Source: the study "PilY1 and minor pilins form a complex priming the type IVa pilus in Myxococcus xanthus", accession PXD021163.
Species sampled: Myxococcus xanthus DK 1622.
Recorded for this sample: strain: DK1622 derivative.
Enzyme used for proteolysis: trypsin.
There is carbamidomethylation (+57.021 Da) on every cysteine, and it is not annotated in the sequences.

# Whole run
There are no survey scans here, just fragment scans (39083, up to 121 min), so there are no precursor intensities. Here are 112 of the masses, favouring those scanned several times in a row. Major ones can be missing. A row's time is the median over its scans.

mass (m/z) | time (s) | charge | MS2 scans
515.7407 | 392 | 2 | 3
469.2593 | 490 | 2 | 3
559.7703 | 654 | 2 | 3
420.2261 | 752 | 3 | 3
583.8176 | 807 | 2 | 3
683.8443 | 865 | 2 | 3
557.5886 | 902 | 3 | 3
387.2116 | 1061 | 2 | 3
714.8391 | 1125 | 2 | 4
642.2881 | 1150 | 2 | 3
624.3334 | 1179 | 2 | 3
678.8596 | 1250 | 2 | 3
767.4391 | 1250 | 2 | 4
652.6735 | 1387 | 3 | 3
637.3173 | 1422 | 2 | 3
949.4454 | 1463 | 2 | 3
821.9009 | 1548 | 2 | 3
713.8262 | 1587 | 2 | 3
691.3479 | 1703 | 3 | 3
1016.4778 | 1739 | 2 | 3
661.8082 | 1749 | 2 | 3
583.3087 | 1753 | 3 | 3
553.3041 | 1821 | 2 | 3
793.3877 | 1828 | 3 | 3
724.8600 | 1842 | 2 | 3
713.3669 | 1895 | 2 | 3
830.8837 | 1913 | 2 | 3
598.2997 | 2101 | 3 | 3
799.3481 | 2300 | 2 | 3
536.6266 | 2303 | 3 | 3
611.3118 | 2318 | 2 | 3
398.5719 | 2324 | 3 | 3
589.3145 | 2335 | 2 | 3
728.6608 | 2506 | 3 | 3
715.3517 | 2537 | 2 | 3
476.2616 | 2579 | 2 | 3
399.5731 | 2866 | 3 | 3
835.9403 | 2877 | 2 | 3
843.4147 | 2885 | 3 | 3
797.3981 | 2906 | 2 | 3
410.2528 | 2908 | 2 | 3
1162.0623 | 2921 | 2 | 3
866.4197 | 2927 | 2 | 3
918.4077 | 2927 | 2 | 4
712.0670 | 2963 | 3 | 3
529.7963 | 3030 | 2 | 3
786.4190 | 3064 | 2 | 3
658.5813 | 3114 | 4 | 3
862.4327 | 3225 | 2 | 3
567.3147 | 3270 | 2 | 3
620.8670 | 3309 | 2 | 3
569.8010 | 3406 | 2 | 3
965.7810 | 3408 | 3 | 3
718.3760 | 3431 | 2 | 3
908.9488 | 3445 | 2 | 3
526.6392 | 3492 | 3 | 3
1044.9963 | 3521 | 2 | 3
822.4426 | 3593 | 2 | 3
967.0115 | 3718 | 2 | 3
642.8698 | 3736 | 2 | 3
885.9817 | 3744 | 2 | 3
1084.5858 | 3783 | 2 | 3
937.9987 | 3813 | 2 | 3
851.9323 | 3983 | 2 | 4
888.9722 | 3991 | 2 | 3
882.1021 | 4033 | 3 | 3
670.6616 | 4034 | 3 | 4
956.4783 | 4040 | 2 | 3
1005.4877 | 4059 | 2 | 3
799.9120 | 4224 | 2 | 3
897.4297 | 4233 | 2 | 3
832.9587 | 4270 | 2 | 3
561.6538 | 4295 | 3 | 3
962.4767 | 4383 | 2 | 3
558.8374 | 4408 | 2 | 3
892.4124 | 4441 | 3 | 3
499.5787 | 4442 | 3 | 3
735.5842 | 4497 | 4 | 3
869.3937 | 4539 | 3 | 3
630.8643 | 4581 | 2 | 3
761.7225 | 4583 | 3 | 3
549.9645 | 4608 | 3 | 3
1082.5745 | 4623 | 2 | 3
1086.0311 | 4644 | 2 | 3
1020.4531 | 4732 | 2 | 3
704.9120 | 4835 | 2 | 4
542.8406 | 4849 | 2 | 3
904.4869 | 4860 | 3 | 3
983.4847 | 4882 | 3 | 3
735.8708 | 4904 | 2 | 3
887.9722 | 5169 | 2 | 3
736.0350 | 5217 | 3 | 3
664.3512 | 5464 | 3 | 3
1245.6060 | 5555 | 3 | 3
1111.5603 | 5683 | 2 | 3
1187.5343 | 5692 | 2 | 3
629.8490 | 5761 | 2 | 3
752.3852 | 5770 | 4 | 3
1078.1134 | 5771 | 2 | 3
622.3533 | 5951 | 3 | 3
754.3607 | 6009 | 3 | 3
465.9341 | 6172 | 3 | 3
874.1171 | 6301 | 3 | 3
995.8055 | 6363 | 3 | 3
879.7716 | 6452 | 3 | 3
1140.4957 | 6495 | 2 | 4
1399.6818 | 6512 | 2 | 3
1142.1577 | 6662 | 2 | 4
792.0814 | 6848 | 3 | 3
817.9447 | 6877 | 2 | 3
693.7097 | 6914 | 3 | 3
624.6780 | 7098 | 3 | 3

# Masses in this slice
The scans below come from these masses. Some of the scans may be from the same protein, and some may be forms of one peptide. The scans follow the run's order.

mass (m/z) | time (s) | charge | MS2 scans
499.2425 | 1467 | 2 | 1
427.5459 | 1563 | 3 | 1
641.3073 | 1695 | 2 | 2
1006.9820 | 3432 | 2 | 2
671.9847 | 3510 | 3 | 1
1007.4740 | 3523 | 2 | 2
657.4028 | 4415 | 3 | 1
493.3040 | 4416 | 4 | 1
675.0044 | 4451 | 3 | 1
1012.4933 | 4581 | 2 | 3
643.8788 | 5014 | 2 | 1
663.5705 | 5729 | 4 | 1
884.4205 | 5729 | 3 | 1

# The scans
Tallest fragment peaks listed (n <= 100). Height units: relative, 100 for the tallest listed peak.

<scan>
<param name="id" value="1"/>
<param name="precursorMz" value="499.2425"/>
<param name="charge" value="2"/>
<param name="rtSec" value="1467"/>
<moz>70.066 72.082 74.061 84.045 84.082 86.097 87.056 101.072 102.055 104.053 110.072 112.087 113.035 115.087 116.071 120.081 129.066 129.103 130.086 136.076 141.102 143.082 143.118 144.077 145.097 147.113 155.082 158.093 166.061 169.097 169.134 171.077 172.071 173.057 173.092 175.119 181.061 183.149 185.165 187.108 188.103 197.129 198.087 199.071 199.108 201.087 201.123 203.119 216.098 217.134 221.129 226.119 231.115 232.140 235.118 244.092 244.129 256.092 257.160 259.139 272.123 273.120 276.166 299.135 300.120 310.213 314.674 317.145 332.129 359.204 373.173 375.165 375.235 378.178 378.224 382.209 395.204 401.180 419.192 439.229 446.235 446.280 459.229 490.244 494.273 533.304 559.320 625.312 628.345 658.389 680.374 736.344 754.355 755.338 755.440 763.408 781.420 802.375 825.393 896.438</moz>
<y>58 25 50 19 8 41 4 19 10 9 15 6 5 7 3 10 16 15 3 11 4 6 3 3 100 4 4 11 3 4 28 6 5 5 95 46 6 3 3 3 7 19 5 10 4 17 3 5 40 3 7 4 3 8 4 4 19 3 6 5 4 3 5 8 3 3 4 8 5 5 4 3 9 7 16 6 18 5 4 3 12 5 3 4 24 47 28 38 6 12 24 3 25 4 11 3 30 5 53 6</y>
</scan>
Fragment assignments: 72.082 = imm(V); 74.061 = a1; 84.045 = imm(E-H2O); 102.055 = imm(E); 104.053 = imm(M); 112.087 = imm(R-NH3); 115.087 = internal AA-CO; 136.076 = imm(Y); 143.082 = internal AA; 145.097 = a2; 155.082 = b2-H2O; 158.093 = y1-NH3; 173.092 = b2; 175.119 = y1; 201.087 = internal AE; 203.119 = internal MV-CO; 226.119 = b3-H2O; 231.115 = internal MV; 232.140 = y2; 244.129 = b3; 272.123 = internal AAE; 332.129 = internal AEM; 373.173 = b4; 378.178 = y3-NH3; 395.204 = y3; 494.273 = y4; 625.312 = y5; 736.344 = y6-H2O; 754.355 = y6; 825.393 = y7; 896.438 = y8
Interpretation: TAAEMVYGR - 99%
Looks chimeric with: TNTFSAVTR/2 at m/z 498.76, with 216.098 = b2; 276.166 = y2; 317.145 = b3; 375.235 = y3; 533.304 = y5; 680.374 = y6; 781.420 = y7

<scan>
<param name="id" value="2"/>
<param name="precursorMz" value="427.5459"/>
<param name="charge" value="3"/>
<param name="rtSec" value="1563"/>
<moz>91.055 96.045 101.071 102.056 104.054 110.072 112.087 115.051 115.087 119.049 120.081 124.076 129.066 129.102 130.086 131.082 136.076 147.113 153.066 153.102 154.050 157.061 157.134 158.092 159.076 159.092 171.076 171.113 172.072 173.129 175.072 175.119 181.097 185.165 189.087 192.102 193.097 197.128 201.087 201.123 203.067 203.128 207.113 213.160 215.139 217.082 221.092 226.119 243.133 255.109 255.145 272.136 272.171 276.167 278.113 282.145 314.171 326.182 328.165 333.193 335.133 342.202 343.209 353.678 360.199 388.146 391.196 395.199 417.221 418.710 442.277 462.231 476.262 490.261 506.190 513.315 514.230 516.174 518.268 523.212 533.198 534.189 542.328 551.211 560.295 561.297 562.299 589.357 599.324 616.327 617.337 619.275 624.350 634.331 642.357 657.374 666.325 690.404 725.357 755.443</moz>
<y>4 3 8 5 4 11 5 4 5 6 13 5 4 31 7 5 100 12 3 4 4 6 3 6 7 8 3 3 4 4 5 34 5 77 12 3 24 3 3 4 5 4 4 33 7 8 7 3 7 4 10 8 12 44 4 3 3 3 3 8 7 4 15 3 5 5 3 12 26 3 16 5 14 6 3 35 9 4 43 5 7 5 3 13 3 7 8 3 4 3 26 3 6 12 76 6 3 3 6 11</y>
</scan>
Fragment assignments: 102.056 = imm(E); 112.087 = imm(R-NH3); 136.076 = imm(Y); 158.092 = y1-NH3; 175.119 = y1; 189.087 = a2; 217.082 = b2; 272.136 = y2-NH3; 335.133 = internal GNY; 360.199 = y3; 388.146 = b4; 391.196 = internal NYI; 417.221 = y4; 518.268 = y5; 523.212 = a5; 533.198 = b5-H2O; 551.211 = b5; 599.324 = y6-H2O; 617.337 = y6
Interpretation: SEGNYIVTGANR - 99%

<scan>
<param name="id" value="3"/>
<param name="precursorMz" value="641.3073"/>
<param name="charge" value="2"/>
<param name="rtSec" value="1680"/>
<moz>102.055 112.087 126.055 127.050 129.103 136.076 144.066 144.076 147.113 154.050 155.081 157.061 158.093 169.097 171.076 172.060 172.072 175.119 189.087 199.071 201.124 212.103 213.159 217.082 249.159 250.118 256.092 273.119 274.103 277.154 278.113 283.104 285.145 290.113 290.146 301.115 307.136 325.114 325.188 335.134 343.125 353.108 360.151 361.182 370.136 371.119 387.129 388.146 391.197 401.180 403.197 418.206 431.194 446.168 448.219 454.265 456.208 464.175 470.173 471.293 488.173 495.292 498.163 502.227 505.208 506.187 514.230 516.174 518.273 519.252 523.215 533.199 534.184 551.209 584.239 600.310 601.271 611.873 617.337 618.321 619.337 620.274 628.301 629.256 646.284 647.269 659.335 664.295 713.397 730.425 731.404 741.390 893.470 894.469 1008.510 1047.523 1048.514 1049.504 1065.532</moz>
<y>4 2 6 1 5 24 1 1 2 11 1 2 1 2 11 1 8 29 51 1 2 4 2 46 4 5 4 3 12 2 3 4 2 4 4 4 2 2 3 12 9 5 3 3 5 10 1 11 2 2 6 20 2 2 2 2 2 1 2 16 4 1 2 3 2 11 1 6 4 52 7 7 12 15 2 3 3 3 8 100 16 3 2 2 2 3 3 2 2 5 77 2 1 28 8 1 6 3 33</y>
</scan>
Relative to scan 2, the neutral mass is about 0.98 Da heavier. Shared peaks include that scan's b2, b4, b5 and y1. Moved by the same mass: that scan's y3 to 361.182, y4 to 418.206, y5 to 519.252, y6 to 618.321.
Fragment assignments: 102.055 = imm(E); 112.087 = imm(R-NH3); 136.076 = imm(Y); 144.076 = internal GN-CO; 158.093 = y1-NH3; 172.072 = internal GN; 175.119 = y1; 189.087 = a2; 199.071 = b2-H2O; 201.124 = internal VT; 213.159 = internal IV; 217.082 = b2; 249.159 = internal YI-CO; 250.118 = internal NY-CO; 256.092 = b3-H2O; 273.119 = y2-NH3; 274.103 = b3; 277.154 = internal YI; 278.113 = internal NY; 283.104 = internal EGN-H2O; 290.146 = y2; 301.115 = internal EGN; 335.134 = internal GNY; 360.151 = a4; 361.182 = y3; 370.136 = b4-H2O; 371.119 = b4-NH3; 388.146 = b4; 391.197 = internal NYI; 401.180 = y4-NH3; 418.206 = y4; 448.219 = internal GNYI; 464.175 = internal EGNY; 502.227 = y5-NH3; 519.252 = y5; 523.215 = a5; 533.199 = b5-H2O; 534.184 = b5-NH3; 551.209 = b5; 600.310 = y6-H2O; 618.321 = y6; 646.284 = b6-H2O; 647.269 = b6-NH3; 664.295 = b6; 713.397 = y7-H2O; 731.404 = y7; 894.469 = y8; 1008.510 = y9; 1047.523 = y10-H2O; 1048.514 = y10-NH3; 1065.532 = y10
Interpretation: SEGNYIVTGAN[+0.9840]R - 99%

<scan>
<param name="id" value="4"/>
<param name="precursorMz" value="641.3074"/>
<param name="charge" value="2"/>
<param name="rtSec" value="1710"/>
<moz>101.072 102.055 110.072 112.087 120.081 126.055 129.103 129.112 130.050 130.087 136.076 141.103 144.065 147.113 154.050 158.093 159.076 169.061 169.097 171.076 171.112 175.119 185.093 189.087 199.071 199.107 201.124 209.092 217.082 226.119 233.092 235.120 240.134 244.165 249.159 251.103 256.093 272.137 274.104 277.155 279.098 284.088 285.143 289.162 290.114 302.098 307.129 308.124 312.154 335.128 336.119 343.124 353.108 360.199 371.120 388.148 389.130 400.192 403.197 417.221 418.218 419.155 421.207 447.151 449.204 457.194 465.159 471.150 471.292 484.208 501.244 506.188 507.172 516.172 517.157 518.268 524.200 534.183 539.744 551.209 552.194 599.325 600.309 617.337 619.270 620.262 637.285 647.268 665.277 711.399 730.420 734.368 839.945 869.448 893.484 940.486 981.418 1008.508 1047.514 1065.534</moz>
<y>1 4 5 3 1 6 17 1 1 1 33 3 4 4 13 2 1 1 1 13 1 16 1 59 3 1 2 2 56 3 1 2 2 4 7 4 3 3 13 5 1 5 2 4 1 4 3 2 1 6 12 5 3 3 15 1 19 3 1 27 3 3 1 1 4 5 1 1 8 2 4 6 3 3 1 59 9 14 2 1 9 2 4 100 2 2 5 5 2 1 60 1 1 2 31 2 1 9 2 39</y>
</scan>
The same precursor as scan 3. A modification may sit on another residue here, which would move the fragments between the two sites. Shared peaks include scan 3's b2, b3, y1, y9 and y10.
Fragment assignments: 102.055 = imm(E); 112.087 = imm(R-NH3); 129.112 = imm(R); 136.076 = imm(Y); 158.093 = y1-NH3; 159.076 = internal TG; 175.119 = y1; 189.087 = a2; 199.071 = b2-H2O; 201.124 = internal VT; 217.082 = b2; 249.159 = internal YI-CO; 251.103 = internal N[+0.9840]Y-CO; 256.093 = b3-H2O; 272.137 = y2-NH3; 274.104 = b3; 277.155 = internal YI; 279.098 = internal N[+0.9840]Y; 284.088 = internal EGN[+0.9840]-H2O; 289.162 = y2; 302.098 = internal EGN[+0.9840]; 336.119 = internal GN[+0.9840]Y; 360.199 = y3; 371.120 = b4-H2O; 389.130 = b4; 400.192 = y4-NH3; 417.221 = y4; 449.204 = internal GN[+0.9840]YI; 465.159 = internal EGN[+0.9840]Y; 501.244 = y5-NH3; 518.268 = y5; 524.200 = a5; 534.183 = b5-H2O; 552.194 = b5; 599.325 = y6-H2O; 600.309 = y6-NH3; 617.337 = y6; 637.285 = a6; 647.268 = b6-H2O; 665.277 = b6; 730.420 = y7; 893.484 = y8; 1008.508 = y9; 1047.514 = y10-H2O; 1065.534 = y10
Interpretation: SEGN[+0.9840]YIVTGANR - 99%

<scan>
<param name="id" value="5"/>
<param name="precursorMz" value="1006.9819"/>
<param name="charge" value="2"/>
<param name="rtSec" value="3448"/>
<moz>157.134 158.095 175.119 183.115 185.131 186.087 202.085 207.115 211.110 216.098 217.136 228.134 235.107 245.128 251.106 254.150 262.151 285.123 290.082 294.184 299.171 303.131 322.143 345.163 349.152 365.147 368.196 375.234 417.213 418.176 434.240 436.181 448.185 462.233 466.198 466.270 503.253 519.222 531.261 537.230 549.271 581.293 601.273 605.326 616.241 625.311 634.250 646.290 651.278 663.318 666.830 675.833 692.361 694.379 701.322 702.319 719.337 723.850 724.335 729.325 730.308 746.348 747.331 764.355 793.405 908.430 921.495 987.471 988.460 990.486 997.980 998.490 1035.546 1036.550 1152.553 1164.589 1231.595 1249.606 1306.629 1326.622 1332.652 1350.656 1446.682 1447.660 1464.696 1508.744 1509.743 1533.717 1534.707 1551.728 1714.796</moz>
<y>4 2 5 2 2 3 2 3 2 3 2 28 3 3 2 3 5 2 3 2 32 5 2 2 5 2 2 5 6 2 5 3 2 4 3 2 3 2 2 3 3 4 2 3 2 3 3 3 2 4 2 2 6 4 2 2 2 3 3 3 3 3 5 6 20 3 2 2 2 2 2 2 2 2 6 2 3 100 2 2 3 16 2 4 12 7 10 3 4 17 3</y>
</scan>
Fragment assignments: 158.095 = y1-NH3; 175.119 = y1; 186.087 = internal NA; 211.110 = b2-NH3; 216.098 = internal NT; 228.134 = b2; 235.107 = internal AY; 245.128 = internal PF; 262.151 = y2; 299.171 = b3; 303.131 = internal SNT; 349.152 = internal NAY; 365.147 = internal YSN; 375.234 = y3; 434.240 = a4; 436.181 = internal NAYS; 462.233 = b4; 531.261 = b5-H2O; 549.271 = b5; 605.326 = y5; 625.311 = y11^2+; 646.290 = b6-NH3; 666.830 = y12-H2O^2+; 675.833 = y12^2+; 692.361 = y6; 723.850 = y13-H2O^2+; 724.335 = y13-NH3^2+; 746.348 = b7-H2O; 747.331 = b7-NH3; 764.355 = b7; 793.405 = y7; 908.430 = y8; 987.471 = y9-H2O; 988.460 = y9-NH3; 997.980 = parent-H2O^2+; 998.490 = parent-H2O^2+ iso1; 1152.553 = y10; 1231.595 = y11-H2O; 1249.606 = y11; 1332.652 = y12-H2O; 1350.656 = y12; 1446.682 = y13-H2O; 1447.660 = y13-NH3; 1464.696 = y13; 1533.717 = y14-H2O; 1534.707 = y14-NH3; 1551.728 = y14; 1714.796 = y15
Interpretation: INAYSNTPFPDTSTELSR - 99%

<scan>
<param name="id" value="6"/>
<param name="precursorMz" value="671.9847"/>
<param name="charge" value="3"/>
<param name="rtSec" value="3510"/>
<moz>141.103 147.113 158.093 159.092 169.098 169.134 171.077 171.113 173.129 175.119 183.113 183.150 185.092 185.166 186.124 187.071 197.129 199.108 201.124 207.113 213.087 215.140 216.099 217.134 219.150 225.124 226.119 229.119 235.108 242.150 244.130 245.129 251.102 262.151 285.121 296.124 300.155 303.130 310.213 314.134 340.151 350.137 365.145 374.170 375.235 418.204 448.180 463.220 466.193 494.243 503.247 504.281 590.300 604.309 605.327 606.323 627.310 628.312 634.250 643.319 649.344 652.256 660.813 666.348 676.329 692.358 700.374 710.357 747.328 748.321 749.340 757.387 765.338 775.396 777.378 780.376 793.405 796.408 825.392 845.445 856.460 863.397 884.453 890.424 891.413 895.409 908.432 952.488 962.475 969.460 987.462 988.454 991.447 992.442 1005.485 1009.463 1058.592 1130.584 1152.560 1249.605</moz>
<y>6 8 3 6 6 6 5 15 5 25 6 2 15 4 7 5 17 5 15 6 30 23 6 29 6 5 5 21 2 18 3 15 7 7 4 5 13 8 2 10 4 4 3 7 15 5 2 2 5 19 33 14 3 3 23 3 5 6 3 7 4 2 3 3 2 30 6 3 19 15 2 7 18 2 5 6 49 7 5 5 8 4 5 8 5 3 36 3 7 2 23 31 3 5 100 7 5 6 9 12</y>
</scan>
Compared with scan 5, the neutral mass is about 0.98 Da heavier. Shared peaks include scan 5's y2, y3, y5, y6, y7, y8, y10 and y11. Shifted by that mass: scan 5's b2 to 229.119, b3 to 300.155, b4 to 463.220, b7 to 765.338.
Fragment assignments: 158.093 = y1-NH3; 171.113 = internal TP-CO; 175.119 = y1; 185.092 = internal PD-CO; 187.071 = internal N[+0.9840]A; 199.108 = internal TP; 201.124 = a2; 207.113 = internal AY-CO; 213.087 = internal PD; 216.099 = internal NT; 217.134 = internal PF-CO; 229.119 = b2; 235.108 = internal AY; 244.130 = y4-NH3^2+; 245.129 = internal PF; 251.102 = internal YS; 262.151 = y2; 285.121 = internal SNT-H2O; 296.124 = internal PDT-H2O; 300.155 = b3; 303.130 = internal SNT; 314.134 = internal PDT; 350.137 = internal N[+0.9840]AY; 365.145 = internal YSN; 375.235 = y3; 463.220 = b4; 466.193 = internal YSNT; 494.243 = y9-H2O^2+; 503.247 = y9^2+; 504.281 = y4; 605.327 = y5; 692.358 = y6; 747.328 = b7-H2O; 748.321 = b7-NH3; 765.338 = b7; 775.396 = y7-H2O; 793.405 = y7; 890.424 = y8-H2O; 891.413 = y8-NH3; 908.432 = y8; 988.454 = y9-NH3; 991.447 = b9-H2O; 992.442 = b9-NH3; 1005.485 = y9; 1009.463 = b9; 1152.560 = y10; 1249.605 = y11
Interpretation: IN[+0.9840]AYSNTPFPDTSTELSR - 98%

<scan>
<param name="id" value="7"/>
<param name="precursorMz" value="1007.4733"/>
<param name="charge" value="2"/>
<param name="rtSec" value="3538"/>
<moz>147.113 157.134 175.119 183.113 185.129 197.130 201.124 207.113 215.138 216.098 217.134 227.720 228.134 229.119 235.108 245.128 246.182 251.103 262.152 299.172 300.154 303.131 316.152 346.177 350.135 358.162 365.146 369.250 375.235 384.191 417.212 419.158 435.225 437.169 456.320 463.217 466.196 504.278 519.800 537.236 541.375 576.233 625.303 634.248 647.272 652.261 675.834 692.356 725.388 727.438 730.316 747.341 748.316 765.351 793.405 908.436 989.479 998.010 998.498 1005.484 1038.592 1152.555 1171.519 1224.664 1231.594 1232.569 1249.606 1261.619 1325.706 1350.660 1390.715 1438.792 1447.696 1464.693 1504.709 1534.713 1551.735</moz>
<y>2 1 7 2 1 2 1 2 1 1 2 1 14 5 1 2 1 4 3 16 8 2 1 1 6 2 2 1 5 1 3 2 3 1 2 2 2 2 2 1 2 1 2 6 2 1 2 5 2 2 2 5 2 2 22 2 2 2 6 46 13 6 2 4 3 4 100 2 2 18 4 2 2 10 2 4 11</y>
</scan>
The same neutral mass as scan 6, in a different charge state and at about the same time. Recurring here: scan 6's y3, y4, y6, y7, y8, y9, y10 and y11.
Fragment assignments: 175.119 = y1; 201.124 = a2; 207.113 = internal AY-CO; 216.098 = internal NT; 229.119 = b2; 235.108 = internal AY; 245.128 = y2-NH3; 251.103 = internal YS; 262.152 = y2; 300.154 = b3; 303.131 = internal SNT; 346.177 = internal TPF; 350.135 = internal N[+0.9840]AY; 365.146 = internal YSN; 375.235 = y3; 435.225 = a4; 437.169 = internal N[+0.9840]AYS; 463.217 = b4; 466.196 = internal YSNT; 504.278 = y4; 625.303 = y11^2+; 647.272 = b6-NH3; 675.834 = y12^2+; 692.356 = y6; 747.341 = b7-H2O; 748.316 = b7-NH3; 765.351 = b7; 793.405 = y7; 908.436 = y8; 1005.484 = y9; 1152.555 = y10; 1231.594 = y11-H2O; 1232.569 = y11-NH3; 1249.606 = y11; 1350.660 = y12; 1447.696 = y13-NH3; 1464.693 = y13; 1534.713 = y14-NH3; 1551.735 = y14
Interpretation: IN[+0.9840]AYSNTPFPDTSTELSR - 85%

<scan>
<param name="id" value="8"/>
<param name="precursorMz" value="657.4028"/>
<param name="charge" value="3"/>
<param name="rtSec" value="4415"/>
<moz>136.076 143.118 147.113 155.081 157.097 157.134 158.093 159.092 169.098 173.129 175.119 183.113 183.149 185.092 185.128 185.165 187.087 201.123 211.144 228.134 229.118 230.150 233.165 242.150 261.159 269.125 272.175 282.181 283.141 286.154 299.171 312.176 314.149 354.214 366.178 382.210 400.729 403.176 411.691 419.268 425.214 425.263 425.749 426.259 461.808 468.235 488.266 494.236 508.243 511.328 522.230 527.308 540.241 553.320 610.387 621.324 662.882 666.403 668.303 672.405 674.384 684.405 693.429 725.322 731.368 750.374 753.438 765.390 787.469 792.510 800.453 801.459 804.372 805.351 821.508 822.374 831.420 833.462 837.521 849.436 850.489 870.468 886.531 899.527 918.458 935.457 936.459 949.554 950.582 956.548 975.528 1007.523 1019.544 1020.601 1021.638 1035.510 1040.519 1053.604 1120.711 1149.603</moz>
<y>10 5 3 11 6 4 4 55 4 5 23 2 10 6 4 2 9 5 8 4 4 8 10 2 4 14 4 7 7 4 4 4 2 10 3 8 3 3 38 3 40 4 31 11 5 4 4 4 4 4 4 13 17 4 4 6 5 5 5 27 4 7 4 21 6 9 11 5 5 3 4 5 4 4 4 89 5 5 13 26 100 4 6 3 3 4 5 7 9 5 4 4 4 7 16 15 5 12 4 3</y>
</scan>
Fragment assignments: 158.093 = y1-NH3; 173.129 = a2; 175.119 = y1; 183.113 = b2-H2O; 201.123 = b2; 228.134 = internal LGG; 242.150 = internal ALG; 282.181 = internal PLA; 299.171 = internal ALGG; 312.176 = y2; 419.268 = b9^2+; 425.263 = y3; 425.749 = y7^2+; 511.328 = b11^2+; 553.320 = y4; 610.387 = b6; 666.403 = y5; 753.438 = y6; 833.462 = y7-NH3; 837.521 = b9; 850.489 = y7; 949.554 = y8; 1020.601 = y9; 1021.638 = b11; 1120.711 = b12
Interpretation: VTKPLALGGLAVPSLQIHR - 99%

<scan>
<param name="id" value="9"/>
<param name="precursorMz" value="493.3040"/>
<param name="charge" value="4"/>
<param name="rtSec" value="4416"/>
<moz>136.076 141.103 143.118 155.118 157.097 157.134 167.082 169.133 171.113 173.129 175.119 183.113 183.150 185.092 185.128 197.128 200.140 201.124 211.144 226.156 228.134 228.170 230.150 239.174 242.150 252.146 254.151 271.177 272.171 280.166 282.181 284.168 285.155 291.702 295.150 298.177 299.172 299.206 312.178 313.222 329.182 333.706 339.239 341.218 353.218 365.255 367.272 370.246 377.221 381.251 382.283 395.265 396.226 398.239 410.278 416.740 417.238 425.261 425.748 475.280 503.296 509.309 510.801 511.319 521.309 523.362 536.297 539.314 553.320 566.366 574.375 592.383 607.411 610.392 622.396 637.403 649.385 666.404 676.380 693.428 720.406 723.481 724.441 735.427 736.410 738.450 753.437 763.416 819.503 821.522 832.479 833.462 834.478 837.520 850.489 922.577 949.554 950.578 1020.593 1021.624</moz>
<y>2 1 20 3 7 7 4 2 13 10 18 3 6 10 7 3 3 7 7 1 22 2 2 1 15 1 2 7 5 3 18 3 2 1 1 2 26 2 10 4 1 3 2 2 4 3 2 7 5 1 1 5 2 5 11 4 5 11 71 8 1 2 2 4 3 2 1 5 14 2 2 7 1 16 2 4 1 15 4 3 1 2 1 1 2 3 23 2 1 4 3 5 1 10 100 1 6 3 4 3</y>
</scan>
The same neutral mass as scan 8, at another charge and at about the same time. Recurring here: scan 8's y3, y4, y5, y6, y7, y7^2+, y8 and y9.
Fragment assignments: 143.118 = internal LG-CO; 157.097 = internal PS-CO; 157.134 = internal LA-CO; 167.082 = internal PS-H2O; 169.133 = internal VP-CO; 171.113 = internal LG; 173.129 = a2; 175.119 = y1; 183.113 = b2-H2O; 183.150 = internal PL-CO; 185.092 = internal PS; 185.128 = internal LA; 197.128 = internal VP; 201.124 = b2; 211.144 = internal PL; 226.156 = internal KP; 228.134 = internal LGG; 230.150 = internal TK; 242.150 = internal LQ; 280.166 = internal PSL-H2O; 282.181 = internal PLA; 284.168 = y7^3+; 295.150 = y2-NH3; 298.177 = internal PSL; 299.172 = internal ALGG; 312.178 = y2; 329.182 = internal SLQ; 333.706 = y5^2+; 339.239 = internal KPL; 341.218 = internal LGGL; 377.221 = y6^2+; 381.251 = internal LAVP; 395.265 = internal PLAL; 410.278 = internal KPLA; 416.740 = y7-H2O^2+; 417.238 = y7-NH3^2+; 425.261 = y3; 425.748 = y7^2+; 475.280 = y8^2+; 509.309 = internal PLALGG; 510.801 = y9^2+; 511.319 = b11^2+; 536.297 = y4-NH3; 553.320 = y4; 592.383 = b6-H2O; 610.392 = b6; 666.404 = y5; 676.380 = internal PSLQIH; 723.481 = b7; 735.427 = y6-H2O; 736.410 = y6-NH3; 753.437 = y6; 819.503 = b9-H2O; 832.479 = y7-H2O; 833.462 = y7-NH3; 837.520 = b9; 850.489 = y7; 949.554 = y8; 1020.593 = y9
Interpretation: VTKPLALGGLAVPSLQIHR - 99%

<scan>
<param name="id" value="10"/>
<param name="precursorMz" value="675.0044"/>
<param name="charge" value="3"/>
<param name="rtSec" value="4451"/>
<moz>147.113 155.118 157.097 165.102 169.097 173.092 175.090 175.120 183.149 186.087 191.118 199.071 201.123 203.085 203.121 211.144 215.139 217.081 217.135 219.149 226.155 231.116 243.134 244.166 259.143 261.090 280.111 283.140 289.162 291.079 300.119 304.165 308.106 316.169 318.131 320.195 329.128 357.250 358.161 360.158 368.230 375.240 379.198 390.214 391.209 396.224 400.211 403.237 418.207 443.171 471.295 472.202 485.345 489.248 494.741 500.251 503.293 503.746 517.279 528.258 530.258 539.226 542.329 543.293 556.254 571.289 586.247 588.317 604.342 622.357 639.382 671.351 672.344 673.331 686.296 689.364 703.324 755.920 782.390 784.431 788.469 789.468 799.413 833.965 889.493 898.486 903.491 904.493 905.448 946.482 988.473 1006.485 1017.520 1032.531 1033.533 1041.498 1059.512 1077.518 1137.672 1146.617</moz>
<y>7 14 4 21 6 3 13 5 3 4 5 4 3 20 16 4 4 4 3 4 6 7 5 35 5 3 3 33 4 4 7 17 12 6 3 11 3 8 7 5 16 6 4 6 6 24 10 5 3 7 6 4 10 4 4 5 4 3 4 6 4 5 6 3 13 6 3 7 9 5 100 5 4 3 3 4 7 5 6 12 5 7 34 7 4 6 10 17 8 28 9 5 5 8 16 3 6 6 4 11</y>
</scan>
Fragment assignments: 147.113 = y1; 157.097 = b2; 169.097 = internal PA; 173.092 = internal AT; 183.149 = internal LP-CO; 186.087 = internal NA; 199.071 = internal TD-H2O; 211.144 = internal LP; 217.081 = internal TD; 226.155 = y2-H2O; 244.166 = y2; 280.111 = internal FC-CO; 283.140 = internal PAN; 300.119 = internal TTD-H2O; 304.165 = b3; 308.106 = internal FC; 318.131 = internal TTD; 320.195 = y6^2+; 329.128 = internal CPA; 357.250 = y3; 375.240 = a4; 396.224 = internal PANL; 400.211 = y7^2+; 403.237 = b4; 418.207 = internal GFVN; 443.171 = internal CPAN; 471.295 = y4; 500.251 = b5-NH3; 517.279 = b5; 542.329 = y5; 571.289 = b6-NH3; 588.317 = b6; 622.357 = y6-NH3; 639.382 = y6; 671.351 = b7-H2O; 689.364 = b7; 782.390 = y7-NH3; 799.413 = y7; 946.482 = y8; 988.473 = b10-H2O; 1006.485 = b10; 1017.520 = y9; 1059.512 = b11-H2O; 1077.518 = b11
Interpretation: VGFVNATTDTAFCPANLPK - 99%
Looks chimeric with: AMLEDIATLTGGR/2 at m/z 674.35, with 175.120 = y1; 203.085 = b2; 289.162 = y3; 316.169 = b3; 503.293 = y5; 604.342 = y6; 903.491 = y9; 1032.531 = y10

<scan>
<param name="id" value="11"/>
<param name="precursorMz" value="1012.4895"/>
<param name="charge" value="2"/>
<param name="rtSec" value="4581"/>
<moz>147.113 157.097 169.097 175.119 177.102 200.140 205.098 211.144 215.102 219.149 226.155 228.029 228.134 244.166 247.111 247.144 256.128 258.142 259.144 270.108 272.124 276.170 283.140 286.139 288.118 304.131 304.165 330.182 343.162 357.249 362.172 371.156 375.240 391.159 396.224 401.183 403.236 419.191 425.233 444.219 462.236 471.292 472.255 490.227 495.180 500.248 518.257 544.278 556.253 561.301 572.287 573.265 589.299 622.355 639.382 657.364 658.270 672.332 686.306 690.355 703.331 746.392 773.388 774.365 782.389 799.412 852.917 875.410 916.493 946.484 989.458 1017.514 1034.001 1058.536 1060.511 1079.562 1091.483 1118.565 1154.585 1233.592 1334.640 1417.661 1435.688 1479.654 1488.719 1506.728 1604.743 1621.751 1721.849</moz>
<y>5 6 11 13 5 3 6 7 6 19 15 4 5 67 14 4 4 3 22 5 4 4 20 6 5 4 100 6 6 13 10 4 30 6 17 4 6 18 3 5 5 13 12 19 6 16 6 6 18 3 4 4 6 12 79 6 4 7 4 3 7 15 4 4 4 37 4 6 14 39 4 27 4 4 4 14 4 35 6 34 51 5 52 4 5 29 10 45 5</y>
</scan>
Against scan 10, this peptide measures about 0.97 Da heavier. Shared peaks include that scan's y1, y2, y3, y4, y6, y7, y8 and y9. Shifted by that mass: that scan's b5 to 518.257, b6 to 589.299.
Fragment assignments: 147.113 = y1; 157.097 = b2; 169.097 = internal PA; 177.102 = internal GF-CO; 200.140 = internal NL-CO; 205.098 = internal GF; 211.144 = internal LP; 215.102 = internal VN[+0.9840]; 219.149 = internal FV-CO; 226.155 = y2-H2O; 228.134 = internal NL; 244.166 = y2; 247.144 = internal FV; 270.108 = internal N[+0.9840]AT-H2O; 276.170 = a3; 283.140 = internal PAN; 286.139 = internal VN[+0.9840]A; 288.118 = internal N[+0.9840]AT; 304.165 = b3; 357.249 = y3; 362.172 = internal FVN[+0.9840]; 375.240 = a4; 396.224 = internal PANL; 403.236 = b4; 419.191 = internal GFVN[+0.9840]; 471.292 = y4; 500.248 = b5-H2O; 518.257 = b5; 561.301 = a6; 589.299 = b6; 622.355 = y6-NH3; 639.382 = y6; 672.332 = b7-H2O; 773.388 = b8-H2O; 774.365 = b8-NH3; 782.389 = y7-NH3; 799.412 = y7; 946.484 = y8; 989.458 = b10-H2O; 1017.514 = y9; 1118.565 = y10; 1233.592 = y11; 1334.640 = y12; 1435.688 = y13; 1488.719 = y14-H2O; 1506.728 = y14; 1621.751 = y15
Interpretation: VGFVN[+0.9840]ATTDTAFCPANLPK - 99%

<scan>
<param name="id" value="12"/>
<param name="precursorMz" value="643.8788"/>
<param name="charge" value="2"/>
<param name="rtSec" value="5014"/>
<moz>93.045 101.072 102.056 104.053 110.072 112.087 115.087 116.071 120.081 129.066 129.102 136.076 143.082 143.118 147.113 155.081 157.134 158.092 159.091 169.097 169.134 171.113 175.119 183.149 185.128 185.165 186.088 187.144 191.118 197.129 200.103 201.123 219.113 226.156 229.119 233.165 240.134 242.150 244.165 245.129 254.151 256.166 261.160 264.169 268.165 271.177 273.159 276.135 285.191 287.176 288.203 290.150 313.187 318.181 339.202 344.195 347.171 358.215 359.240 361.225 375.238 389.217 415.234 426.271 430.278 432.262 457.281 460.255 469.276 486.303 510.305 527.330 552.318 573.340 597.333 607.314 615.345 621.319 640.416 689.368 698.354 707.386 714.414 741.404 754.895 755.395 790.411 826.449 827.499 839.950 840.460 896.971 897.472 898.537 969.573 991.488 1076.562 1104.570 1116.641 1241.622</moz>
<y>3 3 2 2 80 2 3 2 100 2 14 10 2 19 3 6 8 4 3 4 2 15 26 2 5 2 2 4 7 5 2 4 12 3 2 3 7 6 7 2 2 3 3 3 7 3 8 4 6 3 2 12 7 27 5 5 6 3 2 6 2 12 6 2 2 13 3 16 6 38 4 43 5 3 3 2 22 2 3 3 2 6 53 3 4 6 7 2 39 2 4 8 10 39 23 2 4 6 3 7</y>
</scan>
Fragment assignments: 102.056 = imm(E); 112.087 = imm(R-NH3); 115.087 = internal AA-CO; 120.081 = imm(F); 143.082 = internal AA; 143.118 = a2; 157.134 = internal AI-CO; 158.092 = y1-NH3; 171.113 = b2; 175.119 = y1; 185.128 = internal AI; 191.118 = internal FA-CO; 201.123 = internal VE-CO; 219.113 = internal FA; 229.119 = internal VE; 233.165 = internal LF-CO; 256.166 = internal AAI; 261.160 = internal LF; 271.177 = y2-NH3; 288.203 = y2; 290.150 = internal FAA; 318.181 = b3; 361.225 = a4; 389.217 = b4; 432.262 = a5; 460.255 = b5; 469.276 = y4-NH3; 486.303 = y4; 573.340 = b6; 597.333 = y5-H2O; 615.345 = y5; 714.414 = y6; 827.499 = y7; 898.537 = y8; 969.573 = y9; 1116.641 = y10
Interpretation: GLFAAIVEPTIR - 99%

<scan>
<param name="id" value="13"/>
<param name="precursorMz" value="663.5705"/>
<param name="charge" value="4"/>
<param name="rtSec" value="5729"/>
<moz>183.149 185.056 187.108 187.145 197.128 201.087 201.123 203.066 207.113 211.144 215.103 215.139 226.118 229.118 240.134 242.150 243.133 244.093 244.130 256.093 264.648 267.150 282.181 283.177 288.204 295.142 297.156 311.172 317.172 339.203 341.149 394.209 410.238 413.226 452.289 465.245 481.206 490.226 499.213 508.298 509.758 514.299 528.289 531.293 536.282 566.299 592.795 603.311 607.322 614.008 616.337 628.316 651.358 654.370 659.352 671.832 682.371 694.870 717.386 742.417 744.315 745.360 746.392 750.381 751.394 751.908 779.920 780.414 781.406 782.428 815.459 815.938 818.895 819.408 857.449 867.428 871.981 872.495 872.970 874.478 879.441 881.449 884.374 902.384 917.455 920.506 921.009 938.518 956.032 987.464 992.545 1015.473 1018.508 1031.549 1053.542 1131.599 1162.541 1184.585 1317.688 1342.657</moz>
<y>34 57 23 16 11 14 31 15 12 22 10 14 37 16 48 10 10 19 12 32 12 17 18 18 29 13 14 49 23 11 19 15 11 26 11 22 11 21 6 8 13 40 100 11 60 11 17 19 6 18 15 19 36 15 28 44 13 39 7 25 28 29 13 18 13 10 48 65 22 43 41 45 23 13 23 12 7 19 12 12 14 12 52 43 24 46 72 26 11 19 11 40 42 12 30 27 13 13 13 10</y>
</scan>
Fragment assignments: 207.113 = y3^2+; 413.226 = y3; 508.298 = y4-H2O; 592.795 = y10^2+; 628.316 = y11^2+; 654.370 = y5; 671.832 = y12^2+; 744.315 = b6; 745.360 = y13^2+; 782.428 = y6; 818.895 = y14^2+; 884.374 = b8-H2O; 902.384 = b8; 920.506 = y8-H2O; 938.518 = y8; 1015.473 = b9; 1053.542 = y9; 1162.541 = b10; 1184.585 = y10; 1342.657 = y12
Interpretation: VREEDDASLFFSAMDGVQQLTHR - 99%
Looks chimeric with: DSAPGAPAAAPLAGLASVITHEHPELR/4 at m/z 662.85, with 203.066 = b2; 288.204 = y2; 499.213 = b6; 514.299 = y4; 651.358 = y5; 917.455 = y7; 1018.508 = y8; 1131.599 = y9; 1317.688 = y11

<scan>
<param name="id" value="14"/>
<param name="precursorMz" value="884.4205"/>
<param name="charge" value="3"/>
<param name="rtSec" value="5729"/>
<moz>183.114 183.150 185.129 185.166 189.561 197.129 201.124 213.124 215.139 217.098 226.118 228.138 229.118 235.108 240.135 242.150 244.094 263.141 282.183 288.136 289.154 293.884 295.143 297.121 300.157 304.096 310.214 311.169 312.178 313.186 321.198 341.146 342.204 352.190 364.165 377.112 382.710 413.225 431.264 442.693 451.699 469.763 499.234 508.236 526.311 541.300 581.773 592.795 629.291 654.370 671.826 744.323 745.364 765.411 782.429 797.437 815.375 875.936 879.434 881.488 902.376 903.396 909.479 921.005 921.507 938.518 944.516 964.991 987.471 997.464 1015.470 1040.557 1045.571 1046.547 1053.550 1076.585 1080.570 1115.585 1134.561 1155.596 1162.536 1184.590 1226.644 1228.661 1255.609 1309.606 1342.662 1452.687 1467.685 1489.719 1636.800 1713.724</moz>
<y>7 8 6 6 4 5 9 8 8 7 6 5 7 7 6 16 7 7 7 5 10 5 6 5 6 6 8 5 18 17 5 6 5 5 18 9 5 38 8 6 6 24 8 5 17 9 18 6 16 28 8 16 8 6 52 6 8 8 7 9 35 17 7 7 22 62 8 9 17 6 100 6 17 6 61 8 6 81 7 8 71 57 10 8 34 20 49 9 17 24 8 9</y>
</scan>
Same neutral mass as scan 13, at another charge and at about the same time. Shared peaks include scan 13's y6, y8, y9, y10, y10^2+, y12, y12^2+ and y13^2+.
Fragment assignments: 183.114 = internal SL-H2O; 197.129 = internal LT-H2O; 201.124 = internal SL; 215.139 = internal LT; 217.098 = internal FS-H2O; 235.108 = internal FS; 242.150 = internal QL; 295.143 = internal FF; 304.096 = internal MDG; 312.178 = y2; 382.710 = y6-H2O^2+; 413.225 = y3; 442.693 = b8-H2O^2+; 451.699 = b8^2+; 469.763 = y8^2+; 499.234 = b9-H2O^2+; 508.236 = b9^2+; 526.311 = y4; 581.773 = b10^2+; 592.795 = y10^2+; 629.291 = b5; 654.370 = y5; 671.826 = y12^2+; 744.323 = b6; 745.364 = y13^2+; 765.411 = y6-NH3; 782.429 = y6; 881.488 = y7; 902.376 = b8; 921.507 = y8-NH3; 938.518 = y8; 987.471 = a9; 997.464 = b9-H2O; 1015.470 = b9; 1053.550 = y9; 1162.536 = b10; 1184.590 = y10; 1255.609 = y11; 1309.606 = b11; 1342.662 = y12; 1467.685 = b13; 1489.719 = y13; 1636.800 = y14; 1713.724 = b15
Interpretation: VREEDDASLFFSAMDGVQQLTHR - 99%

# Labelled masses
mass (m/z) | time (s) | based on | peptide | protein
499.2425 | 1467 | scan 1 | TAAEMVYGR | dihydroneopterin aldolase (Q1CX80)
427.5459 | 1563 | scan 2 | SEGNYIVTGANR | Uncharacterized protein (Q1D2V4)
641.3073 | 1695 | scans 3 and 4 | SEGN[+0.9840]YIVTGANR | Uncharacterized protein (Q1D2V4)
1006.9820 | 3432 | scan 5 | INAYSNTPFPDTSTELSR | Uncharacterized protein (Q1D2V4)
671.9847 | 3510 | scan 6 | IN[+0.9840]AYSNTPFPDTSTELSR | Uncharacterized protein (Q1D2V4)
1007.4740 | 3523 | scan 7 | IN[+0.9840]AYSNTPFPDTSTELSR | Uncharacterized protein (Q1D2V4)
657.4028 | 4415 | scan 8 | VTKPLALGGLAVPSLQIHR | dihydroneopterin aldolase (Q1CX80)
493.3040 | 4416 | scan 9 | VTKPLALGGLAVPSLQIHR | dihydroneopterin aldolase (Q1CX80)
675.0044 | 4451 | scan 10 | VGFVNATTDTAFCPANLPK | Uncharacterized protein (Q1D2V4)
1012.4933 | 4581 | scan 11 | VGFVN[+0.9840]ATTDTAFCPANLPK | Uncharacterized protein (Q1D2V4)
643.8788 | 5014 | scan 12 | GLFAAIVEPTIR | Outer membrane protein beta-barrel domain-containing protein (Q1D7M4)
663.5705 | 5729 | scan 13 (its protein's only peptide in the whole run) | VREEDDASLFFSAMDGVQQLTHR | Smr domain protein (Q1D7Y4) (rests on one peptide)
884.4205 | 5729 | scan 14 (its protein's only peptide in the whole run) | VREEDDASLFFSAMDGVQQLTHR | Smr domain protein (Q1D7Y4) (rests on one peptide)

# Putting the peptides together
- Scans 1, 8 and 9: 2 peptides of dihydroneopterin aldolase (MXAN_6878, Q1CX80). These scans cover residues 122-149 of its 279 residues.
- Scans 2, 3, 4, 5, 6, 7, 10 and 11: 3 peptides of Uncharacterized protein (MXAN_4860, Q1D2V4). These scans cover residues 215-233, 239-256 and 274-285 of its 322 residues.